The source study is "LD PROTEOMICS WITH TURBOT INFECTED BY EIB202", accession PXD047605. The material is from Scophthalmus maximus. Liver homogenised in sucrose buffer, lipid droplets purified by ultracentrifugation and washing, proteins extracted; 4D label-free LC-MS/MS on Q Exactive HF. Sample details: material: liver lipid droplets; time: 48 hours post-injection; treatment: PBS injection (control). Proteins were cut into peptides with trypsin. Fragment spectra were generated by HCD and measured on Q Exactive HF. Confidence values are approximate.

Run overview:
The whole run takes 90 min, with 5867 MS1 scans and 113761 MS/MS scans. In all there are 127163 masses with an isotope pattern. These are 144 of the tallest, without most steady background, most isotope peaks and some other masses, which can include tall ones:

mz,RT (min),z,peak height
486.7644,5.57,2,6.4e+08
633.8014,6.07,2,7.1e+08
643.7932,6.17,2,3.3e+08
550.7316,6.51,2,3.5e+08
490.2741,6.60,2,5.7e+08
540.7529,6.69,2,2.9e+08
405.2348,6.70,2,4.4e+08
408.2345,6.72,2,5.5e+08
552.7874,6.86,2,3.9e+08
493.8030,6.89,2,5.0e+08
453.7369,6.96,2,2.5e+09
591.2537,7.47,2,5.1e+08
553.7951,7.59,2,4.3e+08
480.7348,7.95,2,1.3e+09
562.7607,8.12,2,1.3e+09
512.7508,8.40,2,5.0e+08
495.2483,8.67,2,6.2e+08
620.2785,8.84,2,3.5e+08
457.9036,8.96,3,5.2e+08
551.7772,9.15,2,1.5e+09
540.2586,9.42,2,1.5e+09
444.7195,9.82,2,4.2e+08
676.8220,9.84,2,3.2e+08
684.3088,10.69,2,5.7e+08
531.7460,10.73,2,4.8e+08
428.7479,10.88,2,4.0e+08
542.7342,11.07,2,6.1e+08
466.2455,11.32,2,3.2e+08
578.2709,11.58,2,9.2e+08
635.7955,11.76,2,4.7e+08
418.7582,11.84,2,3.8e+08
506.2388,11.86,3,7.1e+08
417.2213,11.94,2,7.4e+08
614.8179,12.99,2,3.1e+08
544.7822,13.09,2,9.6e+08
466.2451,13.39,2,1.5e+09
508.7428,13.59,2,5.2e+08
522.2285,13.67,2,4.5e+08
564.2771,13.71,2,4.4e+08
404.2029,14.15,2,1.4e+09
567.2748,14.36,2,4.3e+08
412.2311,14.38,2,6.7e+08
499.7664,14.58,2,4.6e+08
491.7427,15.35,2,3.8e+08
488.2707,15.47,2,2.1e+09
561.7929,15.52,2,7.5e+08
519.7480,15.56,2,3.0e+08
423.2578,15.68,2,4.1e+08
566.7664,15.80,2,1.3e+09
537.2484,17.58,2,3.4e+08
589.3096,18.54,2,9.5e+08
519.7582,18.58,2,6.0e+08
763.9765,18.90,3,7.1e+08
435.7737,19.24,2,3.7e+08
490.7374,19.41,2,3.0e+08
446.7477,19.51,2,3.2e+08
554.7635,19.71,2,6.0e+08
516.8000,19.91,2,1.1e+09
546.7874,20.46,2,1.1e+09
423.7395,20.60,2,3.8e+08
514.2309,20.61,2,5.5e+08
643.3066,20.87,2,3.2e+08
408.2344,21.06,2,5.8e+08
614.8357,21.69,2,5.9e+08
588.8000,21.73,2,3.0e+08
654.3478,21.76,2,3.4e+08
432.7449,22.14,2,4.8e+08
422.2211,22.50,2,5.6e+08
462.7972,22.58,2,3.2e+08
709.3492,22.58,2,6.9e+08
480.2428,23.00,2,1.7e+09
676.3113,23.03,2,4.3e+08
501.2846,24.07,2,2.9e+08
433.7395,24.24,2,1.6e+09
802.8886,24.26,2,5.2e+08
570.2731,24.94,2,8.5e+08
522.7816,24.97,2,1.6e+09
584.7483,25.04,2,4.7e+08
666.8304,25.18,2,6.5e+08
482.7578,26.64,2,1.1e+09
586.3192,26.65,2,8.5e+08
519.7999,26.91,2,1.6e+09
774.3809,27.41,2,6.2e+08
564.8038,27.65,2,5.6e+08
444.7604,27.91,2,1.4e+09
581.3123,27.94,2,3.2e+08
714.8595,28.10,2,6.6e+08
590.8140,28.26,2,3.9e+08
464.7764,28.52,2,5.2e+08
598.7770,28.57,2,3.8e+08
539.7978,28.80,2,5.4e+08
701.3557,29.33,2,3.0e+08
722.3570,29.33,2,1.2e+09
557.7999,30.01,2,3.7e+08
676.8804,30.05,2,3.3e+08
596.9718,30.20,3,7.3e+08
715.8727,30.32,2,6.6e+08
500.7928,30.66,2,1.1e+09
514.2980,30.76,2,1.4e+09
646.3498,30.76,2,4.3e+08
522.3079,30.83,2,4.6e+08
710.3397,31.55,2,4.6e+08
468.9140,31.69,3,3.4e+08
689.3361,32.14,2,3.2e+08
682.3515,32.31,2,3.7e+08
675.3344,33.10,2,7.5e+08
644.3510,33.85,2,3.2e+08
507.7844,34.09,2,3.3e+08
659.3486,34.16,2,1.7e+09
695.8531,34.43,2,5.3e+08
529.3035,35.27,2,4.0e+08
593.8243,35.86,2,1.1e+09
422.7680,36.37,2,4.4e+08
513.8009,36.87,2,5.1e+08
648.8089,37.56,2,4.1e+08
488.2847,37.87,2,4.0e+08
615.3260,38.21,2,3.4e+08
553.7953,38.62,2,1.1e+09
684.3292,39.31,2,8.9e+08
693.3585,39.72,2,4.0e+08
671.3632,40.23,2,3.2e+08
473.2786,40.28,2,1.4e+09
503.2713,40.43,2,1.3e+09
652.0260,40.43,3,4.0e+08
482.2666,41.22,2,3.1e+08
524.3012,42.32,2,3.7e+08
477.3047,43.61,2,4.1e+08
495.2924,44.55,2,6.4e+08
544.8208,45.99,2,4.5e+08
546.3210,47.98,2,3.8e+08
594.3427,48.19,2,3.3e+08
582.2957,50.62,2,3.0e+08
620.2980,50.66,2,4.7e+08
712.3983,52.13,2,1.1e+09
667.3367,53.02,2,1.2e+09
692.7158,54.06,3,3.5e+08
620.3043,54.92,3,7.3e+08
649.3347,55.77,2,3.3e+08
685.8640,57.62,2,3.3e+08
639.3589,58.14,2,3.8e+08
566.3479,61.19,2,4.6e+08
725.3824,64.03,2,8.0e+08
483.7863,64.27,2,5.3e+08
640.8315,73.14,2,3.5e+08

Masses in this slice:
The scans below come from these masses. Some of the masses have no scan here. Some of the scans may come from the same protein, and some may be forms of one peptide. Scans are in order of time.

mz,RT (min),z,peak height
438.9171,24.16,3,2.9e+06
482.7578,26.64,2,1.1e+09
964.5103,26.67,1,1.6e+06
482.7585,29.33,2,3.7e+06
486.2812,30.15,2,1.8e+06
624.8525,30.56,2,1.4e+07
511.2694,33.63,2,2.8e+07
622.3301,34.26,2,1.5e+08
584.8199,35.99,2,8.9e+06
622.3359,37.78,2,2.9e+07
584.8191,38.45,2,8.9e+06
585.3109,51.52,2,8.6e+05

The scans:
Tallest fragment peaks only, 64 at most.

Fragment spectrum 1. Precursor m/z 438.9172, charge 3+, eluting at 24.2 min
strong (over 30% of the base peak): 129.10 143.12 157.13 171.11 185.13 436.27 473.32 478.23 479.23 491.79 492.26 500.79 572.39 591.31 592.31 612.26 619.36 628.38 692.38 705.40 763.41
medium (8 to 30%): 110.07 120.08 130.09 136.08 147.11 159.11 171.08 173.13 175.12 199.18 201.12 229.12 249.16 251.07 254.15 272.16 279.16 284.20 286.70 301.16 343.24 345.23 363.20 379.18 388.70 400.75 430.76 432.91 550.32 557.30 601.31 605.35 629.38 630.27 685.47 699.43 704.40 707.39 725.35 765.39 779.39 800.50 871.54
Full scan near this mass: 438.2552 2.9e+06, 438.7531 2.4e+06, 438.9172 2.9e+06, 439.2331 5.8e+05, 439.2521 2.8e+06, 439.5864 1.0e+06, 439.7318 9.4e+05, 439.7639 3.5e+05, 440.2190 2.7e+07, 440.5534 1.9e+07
Peptide call: QSVEADIVGLRK - very strong
Assignments: 129.10: y(1)-18, 130.09: y(1)-17, 147.11: y(1), 286.70: y(5)(2+), 343.24: y(6)(2+), 400.75: y(7)(2+), 432.91: parent-18(3+), 436.27: y(8)(2+), 473.32: y(4), 491.79: y(9)-18(2+), 500.79: y(9)(2+), 550.32: y(10)(2+), 572.39: y(5), 612.26: b(6)-18, 630.27: b(6), 685.47: y(6), 725.35: b(7)-18, 800.50: y(7), 871.54: y(8)

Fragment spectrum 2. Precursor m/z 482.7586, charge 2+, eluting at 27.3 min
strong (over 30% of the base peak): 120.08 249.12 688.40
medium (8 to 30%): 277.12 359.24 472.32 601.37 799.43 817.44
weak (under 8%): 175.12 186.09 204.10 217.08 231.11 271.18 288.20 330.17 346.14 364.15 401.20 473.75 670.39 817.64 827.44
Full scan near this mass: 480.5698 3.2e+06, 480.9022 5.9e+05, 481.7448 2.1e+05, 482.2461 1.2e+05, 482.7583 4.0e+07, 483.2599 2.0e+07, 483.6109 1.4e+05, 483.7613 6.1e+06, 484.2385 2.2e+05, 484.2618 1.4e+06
Peptide call: FESELAIR - very strong
Assignments: 120.08: imm(F), 175.12: y(1), 217.08: internal-ES, 249.12: a(2), 271.18: y(2)-17, 277.12: b(2), 288.20: y(2), 330.17: internal-SEL, 346.14: b(3)-18, 359.24: y(3), 364.15: b(3), 401.20: internal-SELA, 472.32: y(4), 473.75: parent-18(2+), 601.37: y(5), 670.39: y(6)-18, 688.40: y(6), 799.43: y(7)-18, 817.44: y(7)

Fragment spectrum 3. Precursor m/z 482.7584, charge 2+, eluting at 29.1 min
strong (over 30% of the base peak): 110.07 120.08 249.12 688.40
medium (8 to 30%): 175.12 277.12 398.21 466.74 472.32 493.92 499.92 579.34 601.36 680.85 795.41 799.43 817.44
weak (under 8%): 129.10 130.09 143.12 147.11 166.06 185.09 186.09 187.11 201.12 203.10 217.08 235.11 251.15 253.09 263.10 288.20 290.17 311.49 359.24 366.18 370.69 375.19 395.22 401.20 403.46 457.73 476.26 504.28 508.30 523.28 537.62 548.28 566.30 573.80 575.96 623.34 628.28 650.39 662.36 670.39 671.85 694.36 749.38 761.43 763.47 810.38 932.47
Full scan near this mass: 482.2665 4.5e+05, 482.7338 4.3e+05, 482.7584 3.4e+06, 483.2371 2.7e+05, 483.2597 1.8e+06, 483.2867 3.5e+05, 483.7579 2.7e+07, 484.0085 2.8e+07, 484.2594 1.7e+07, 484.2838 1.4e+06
Same precursor as scan 2, but 2 min later. Shared peaks include scan 2's b(2), y(1), y(2), y(3), y(4), y(5), y(6) and y(7).
Peptide call: FESELAIR - very strong
Assignments: 120.08: imm(F), 175.12: y(1), 249.12: a(2), 277.12: b(2), 288.20: y(2), 359.24: y(3), 401.20: internal-SELA, 472.32: y(4), 601.36: y(5), 670.39: y(6)-18, 688.40: y(6), 799.43: y(7)-18, 817.44: y(7)

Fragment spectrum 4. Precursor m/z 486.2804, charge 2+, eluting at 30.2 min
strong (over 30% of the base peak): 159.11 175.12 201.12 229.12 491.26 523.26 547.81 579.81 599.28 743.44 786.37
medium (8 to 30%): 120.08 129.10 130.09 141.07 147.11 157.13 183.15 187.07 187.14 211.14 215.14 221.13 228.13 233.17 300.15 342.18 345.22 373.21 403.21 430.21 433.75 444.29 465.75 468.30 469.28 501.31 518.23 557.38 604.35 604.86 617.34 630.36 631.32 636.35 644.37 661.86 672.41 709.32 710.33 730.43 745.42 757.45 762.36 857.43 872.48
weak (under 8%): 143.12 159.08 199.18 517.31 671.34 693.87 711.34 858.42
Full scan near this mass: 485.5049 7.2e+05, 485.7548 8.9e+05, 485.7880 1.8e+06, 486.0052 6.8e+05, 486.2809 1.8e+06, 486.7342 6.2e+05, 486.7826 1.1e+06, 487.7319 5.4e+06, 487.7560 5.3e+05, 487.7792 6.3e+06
Peptide call: VEADIVGLR - very strong
Assignments: 175.12: y(1), 201.12: a(2), 229.12: b(2), 300.15: b(3), 345.22: y(3), 444.29: y(4), 557.38: y(5), 672.41: y(6), 743.44: y(7), 872.48: y(8)

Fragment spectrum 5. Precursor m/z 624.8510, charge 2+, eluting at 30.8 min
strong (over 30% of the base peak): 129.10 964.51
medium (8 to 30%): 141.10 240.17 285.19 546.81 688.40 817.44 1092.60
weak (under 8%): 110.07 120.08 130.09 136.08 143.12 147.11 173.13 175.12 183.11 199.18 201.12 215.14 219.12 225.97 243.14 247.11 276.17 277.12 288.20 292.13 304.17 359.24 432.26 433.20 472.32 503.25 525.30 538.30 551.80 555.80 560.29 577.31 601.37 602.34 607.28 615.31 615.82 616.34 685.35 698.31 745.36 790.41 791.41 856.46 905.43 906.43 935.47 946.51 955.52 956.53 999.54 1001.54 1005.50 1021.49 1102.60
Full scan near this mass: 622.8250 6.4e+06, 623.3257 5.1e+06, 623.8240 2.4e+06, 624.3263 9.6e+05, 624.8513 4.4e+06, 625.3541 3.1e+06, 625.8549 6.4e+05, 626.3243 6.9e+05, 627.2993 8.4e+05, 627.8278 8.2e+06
Relative to scan 2, the neutral mass is about 284.18 Da heavier. The peaks in common include that scan's y(1), y(2), y(3), y(4), y(5), y(6) and y(7).
Peptide call: [Carbamidomethyl]-VKFESELAIR - strong
Assignments: 120.08: imm(F), 129.10: a(1), 175.12: y(1), 215.14: internal-EL-28, 243.14: internal-EL, 276.17: internal-KF, 277.12: internal-FE, 285.19: b(2), 288.20: y(2), 359.24: y(3), 432.26: b(3), 472.32: y(4), 538.30: y(9)-17(2+), 546.81: y(9)(2+), 601.37: y(5), 616.34: parent-17(2+), 688.40: y(6), 817.44: y(7), 946.51: y(8)-18, 964.51: y(8), 1092.60: y(9)

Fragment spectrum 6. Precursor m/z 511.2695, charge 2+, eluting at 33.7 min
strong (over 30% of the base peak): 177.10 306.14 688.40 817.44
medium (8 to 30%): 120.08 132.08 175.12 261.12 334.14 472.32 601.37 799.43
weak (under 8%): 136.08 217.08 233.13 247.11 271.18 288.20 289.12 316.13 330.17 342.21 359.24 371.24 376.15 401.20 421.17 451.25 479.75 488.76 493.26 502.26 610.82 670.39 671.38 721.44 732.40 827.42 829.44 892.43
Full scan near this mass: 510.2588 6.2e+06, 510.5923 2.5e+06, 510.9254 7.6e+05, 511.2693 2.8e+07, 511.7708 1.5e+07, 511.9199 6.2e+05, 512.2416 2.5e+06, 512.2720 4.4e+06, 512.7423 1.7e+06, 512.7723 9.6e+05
Against scan 2, the neutral mass is about 57.02 Da heavier. The peaks in common include scan 2's y(1), y(2), y(3), y(4), y(5), y(6) and y(7). Moved by the same mass: that scan's b(2) to 334.14, b(3) to 421.17.
Peptide call: [Carbamidomethyl]-FESELAIR - strong
Assignments: 120.08: imm(F), 175.12: y(1), 177.10: a(1), 217.08: internal-ES, 271.18: y(2)-17, 288.20: y(2), 306.14: a(2), 316.13: b(2)-18, 330.17: internal-SEL, 334.14: b(2), 342.21: y(3)-17, 359.24: y(3), 401.20: internal-SELA, 421.17: b(3), 472.32: y(4), 502.26: parent-18(2+), 601.37: y(5), 670.39: y(6)-18, 671.38: y(6)-17, 688.40: y(6), 799.43: y(7)-18, 817.44: y(7)

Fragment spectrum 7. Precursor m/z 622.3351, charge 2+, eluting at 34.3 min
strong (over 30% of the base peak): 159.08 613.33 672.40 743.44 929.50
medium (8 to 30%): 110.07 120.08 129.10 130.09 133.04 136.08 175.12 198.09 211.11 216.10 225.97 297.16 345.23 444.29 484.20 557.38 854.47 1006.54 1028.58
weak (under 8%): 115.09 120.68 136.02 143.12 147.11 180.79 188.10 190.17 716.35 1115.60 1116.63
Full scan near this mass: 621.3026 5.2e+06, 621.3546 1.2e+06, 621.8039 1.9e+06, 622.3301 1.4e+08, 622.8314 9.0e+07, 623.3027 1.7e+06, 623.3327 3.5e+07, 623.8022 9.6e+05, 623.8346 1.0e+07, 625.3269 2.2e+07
Against scan 4, the neutral mass is about 272.11 Da heavier. Shared peaks include scan 4's y(1), y(3), y(4), y(5), y(6) and y(7).
Peptide call: QSVE[Carbamidomethyl]ADIVGLR - strong
Assignments: 175.12: y(1), 188.10: a(2), 198.09: b(2)-18, 216.10: b(2), 297.16: b(3)-18, 345.23: y(3), 444.29: y(4), 484.20: b(4)-17, 557.38: y(5), 613.33: parent-18(2+), 672.40: y(6), 743.44: y(7), 929.50: y(8), 1028.58: y(9), 1115.60: y(10)

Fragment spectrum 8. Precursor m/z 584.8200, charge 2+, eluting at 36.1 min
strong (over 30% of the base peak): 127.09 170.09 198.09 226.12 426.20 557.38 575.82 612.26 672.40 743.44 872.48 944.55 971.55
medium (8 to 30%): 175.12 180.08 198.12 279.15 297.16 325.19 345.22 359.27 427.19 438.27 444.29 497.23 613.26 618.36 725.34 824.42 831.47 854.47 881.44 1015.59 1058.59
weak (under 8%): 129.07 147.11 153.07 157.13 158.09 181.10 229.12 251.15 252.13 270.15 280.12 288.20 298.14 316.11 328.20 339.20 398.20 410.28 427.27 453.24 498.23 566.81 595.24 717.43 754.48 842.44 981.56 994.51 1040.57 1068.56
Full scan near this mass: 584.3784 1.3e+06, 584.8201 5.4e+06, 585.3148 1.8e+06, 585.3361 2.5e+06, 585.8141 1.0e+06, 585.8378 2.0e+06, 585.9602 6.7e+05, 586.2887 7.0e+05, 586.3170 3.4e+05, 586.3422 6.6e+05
Relative to scan 7, the neutral mass is about 75.03 Da lighter. The peaks in common include scan 7's y(1), y(3), y(4), y(5), y(6) and y(7). Shifted by that mass: scan 7's y(10) to 1040.57.
Peptide call: QS[Dehydrated]VEADIVGLR - strong
Assignments: 158.09: y(1)-17, 170.09: a(2), 175.12: y(1), 180.08: b(2)-18, 198.09: b(2), 229.12: internal-VE, 279.15: b(3)-18, 288.20: y(2), 297.16: b(3), 298.14: internal-S[Dehydrated]VE, 316.11: internal-EAD, 328.20: y(3)-17, 345.22: y(3), 398.20: a(4), 426.20: b(4), 427.27: y(4)-17, 444.29: y(4), 497.23: b(5), 557.38: y(5), 575.82: parent-18(2+), 612.26: b(6), 672.40: y(6), 725.34: b(7), 743.44: y(7), 824.42: b(8), 854.47: y(8)-18, 872.48: y(8), 881.44: b(9), 971.55: y(9), 994.51: b(10), 1040.57: y(10)

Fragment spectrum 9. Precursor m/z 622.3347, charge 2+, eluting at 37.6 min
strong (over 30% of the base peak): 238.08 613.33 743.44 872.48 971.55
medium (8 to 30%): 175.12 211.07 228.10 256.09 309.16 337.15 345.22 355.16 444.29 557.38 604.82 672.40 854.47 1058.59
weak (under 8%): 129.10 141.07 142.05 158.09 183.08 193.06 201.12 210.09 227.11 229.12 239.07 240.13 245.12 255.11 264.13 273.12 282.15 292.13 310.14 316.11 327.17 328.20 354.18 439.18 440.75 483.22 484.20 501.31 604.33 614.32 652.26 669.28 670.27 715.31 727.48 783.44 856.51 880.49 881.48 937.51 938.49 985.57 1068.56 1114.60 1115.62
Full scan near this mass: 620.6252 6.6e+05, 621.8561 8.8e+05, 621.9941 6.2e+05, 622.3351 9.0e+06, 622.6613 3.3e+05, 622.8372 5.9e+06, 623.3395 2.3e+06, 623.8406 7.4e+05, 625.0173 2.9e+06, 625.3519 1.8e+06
The same precursor as scan 7, but 3 min later. A modification may sit on another residue here, which would move the fragments between the two sites. The peaks in common include scan 7's y(1), y(3), y(4), y(5), y(6) and y(7).
Peptide call: [Carbamidomethyl]-QSVEADIVGLR - weak
Assignments: 158.09: a(1), 175.12: y(1), 201.12: internal-VE-28, 229.12: internal-VE, 245.12: a(2), 255.11: b(2)-18, 256.09: b(2)-17, 273.12: b(2), 316.11: internal-EAD, 328.20: y(3)-17, 345.22: y(3), 354.18: b(3)-18, 355.16: b(3)-17, 444.29: y(4), 483.22: b(4)-18, 484.20: b(4)-17, 557.38: y(5), 613.33: parent-18(2+), 669.28: b(6)-18, 670.27: b(6)-17, 672.40: y(6), 743.44: y(7), 854.47: y(8)-18, 872.48: y(8), 971.55: y(9), 1058.59: y(10)

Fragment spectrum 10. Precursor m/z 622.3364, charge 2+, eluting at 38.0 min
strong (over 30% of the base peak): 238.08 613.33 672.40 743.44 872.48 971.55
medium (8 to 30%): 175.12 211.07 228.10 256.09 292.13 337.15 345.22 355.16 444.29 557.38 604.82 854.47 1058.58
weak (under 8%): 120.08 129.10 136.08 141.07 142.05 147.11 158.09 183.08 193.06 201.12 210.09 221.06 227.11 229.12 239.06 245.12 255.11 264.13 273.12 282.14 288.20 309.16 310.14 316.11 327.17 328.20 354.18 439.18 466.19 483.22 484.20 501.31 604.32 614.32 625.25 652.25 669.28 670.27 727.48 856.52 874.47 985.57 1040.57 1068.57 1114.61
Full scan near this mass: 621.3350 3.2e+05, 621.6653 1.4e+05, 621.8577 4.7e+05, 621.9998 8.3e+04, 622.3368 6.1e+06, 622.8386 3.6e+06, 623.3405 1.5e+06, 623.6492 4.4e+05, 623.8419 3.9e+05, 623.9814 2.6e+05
The same precursor as scan 7, but 4 min later. A modification may sit on another residue here, which would move the fragments between the two sites. The peaks in common include that scan's y(1), y(3), y(4), y(5), y(6) and y(7).
Peptide call: [Carbamidomethyl]-QSVEADIVGLR - moderate
Assignments: 158.09: a(1), 175.12: y(1), 245.12: a(2), 255.11: b(2)-18, 256.09: b(2)-17, 273.12: b(2), 288.20: y(2), 316.11: internal-EAD, 328.20: y(3)-17, 345.22: y(3), 354.18: b(3)-18, 355.16: b(3)-17, 444.29: y(4), 483.22: b(4)-18, 484.20: b(4)-17, 557.38: y(5), 613.33: parent-18(2+), 669.28: b(6)-18, 670.27: b(6)-17, 672.40: y(6), 743.44: y(7), 854.47: y(8)-18, 872.48: y(8), 971.55: y(9), 1040.57: y(10)-18, 1058.58: y(10)

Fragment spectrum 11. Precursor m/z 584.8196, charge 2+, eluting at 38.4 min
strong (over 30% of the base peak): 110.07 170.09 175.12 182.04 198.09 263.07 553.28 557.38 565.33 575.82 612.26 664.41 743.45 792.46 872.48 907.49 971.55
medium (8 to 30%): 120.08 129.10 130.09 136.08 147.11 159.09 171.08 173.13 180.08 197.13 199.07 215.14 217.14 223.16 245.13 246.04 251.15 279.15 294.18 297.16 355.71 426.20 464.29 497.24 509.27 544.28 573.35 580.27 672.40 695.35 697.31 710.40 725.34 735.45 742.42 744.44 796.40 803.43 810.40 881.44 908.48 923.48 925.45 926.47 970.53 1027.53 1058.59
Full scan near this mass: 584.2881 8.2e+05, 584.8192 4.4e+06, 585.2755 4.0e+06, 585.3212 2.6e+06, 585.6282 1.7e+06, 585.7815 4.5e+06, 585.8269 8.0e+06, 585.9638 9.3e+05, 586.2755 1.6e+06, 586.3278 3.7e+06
Same precursor as scan 8, but 2 min later. Recurring here: that scan's b(6), b(9), y(1), y(5), y(6), y(7), y(8) and y(9).
Peptide call: QS[Dehydrated]VEADIVGLR - moderate
Assignments: 170.09: a(2), 175.12: y(1), 180.08: b(2)-18, 198.09: b(2), 279.15: b(3)-18, 297.16: b(3), 426.20: b(4), 497.24: b(5), 557.38: y(5), 575.82: parent-18(2+), 612.26: b(6), 672.40: y(6), 743.45: y(7), 872.48: y(8), 881.44: b(9), 971.55: y(9)

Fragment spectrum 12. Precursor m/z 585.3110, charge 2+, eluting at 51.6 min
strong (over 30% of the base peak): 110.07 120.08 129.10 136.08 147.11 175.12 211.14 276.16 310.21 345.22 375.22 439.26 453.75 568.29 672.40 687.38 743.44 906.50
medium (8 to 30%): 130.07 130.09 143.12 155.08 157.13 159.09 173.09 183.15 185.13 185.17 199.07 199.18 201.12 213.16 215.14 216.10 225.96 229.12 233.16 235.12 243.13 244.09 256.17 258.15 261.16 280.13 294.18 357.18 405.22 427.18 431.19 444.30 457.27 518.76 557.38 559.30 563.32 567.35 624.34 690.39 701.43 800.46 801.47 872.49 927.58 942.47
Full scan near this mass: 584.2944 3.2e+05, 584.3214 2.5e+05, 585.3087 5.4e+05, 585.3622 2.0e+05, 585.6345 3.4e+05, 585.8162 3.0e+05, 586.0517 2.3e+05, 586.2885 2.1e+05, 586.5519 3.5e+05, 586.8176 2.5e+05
Against scan 7, this peptide measures about 74.05 Da lighter. The peaks in common include scan 7's y(1), y(3), y(4), y(5), y(6) and y(7).
Peptide call: [Gln->pyro-Glu]-QSVEADIVGLR - very strong
Assignments: 175.12: y(1), 199.07: b(2), 280.13: b(3)-18, 345.22: y(3), 427.18: b(4), 444.30: y(4), 557.38: y(5), 672.40: y(6), 743.44: y(7), 872.49: y(8)

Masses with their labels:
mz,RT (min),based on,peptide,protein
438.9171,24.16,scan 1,QSVEADIVGLRK,Putative keratin type I cytoskeletal 18-like isoform 2 (A0A2U9C280)
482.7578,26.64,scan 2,FESELAIR,Putative keratin type I cytoskeletal 18-like isoform 2 (A0A2U9C280)
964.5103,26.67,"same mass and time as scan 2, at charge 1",FESELAIR,Putative keratin type I cytoskeletal 18-like isoform 2 (A0A2U9C280)
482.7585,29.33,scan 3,FESELAIR,Putative keratin type I cytoskeletal 18-like isoform 2 (A0A2U9C280)
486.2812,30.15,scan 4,VEADIVGLR,Putative keratin type I cytoskeletal 18-like isoform 2 (A0A2U9C280)
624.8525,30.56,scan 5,[Carbamidomethyl]-VKFESELAIR,Putative keratin type I cytoskeletal 18-like isoform 2 (A0A2U9C280)
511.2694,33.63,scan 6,[Carbamidomethyl]-FESELAIR,Putative keratin type I cytoskeletal 18-like isoform 2 (A0A2U9C280)
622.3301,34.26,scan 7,QSVE[Carbamidomethyl]ADIVGLR,Putative keratin type I cytoskeletal 18-like isoform 2 (A0A2U9C280)
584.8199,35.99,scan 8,QS[Dehydrated]VEADIVGLR,Putative keratin type I cytoskeletal 18-like isoform 2 (A0A2U9C280)
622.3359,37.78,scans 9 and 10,[Carbamidomethyl]-QSVEADIVGLR (uncertain),"Putative keratin type I cytoskeletal 18-like isoform 2 (A0A2U9C280), if the peptide is right"
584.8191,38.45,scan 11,QS[Dehydrated]VEADIVGLR (uncertain),"Putative keratin type I cytoskeletal 18-like isoform 2 (A0A2U9C280), if the peptide is right"
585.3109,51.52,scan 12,[Gln->pyro-Glu]-QSVEADIVGLR,Putative keratin type I cytoskeletal 18-like isoform 2 (A0A2U9C280)

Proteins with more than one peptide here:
- Scans 1, 2, 3, 4, 5, 6, 7, 8 and 12: 5 peptides of Putative keratin type I cytoskeletal 18-like isoform 2 (SMAX5B_002699, A0A2U9C280). These scans cover residues 174-195 of its 435 residues. Scans 9, 10 and 11 may belong here too.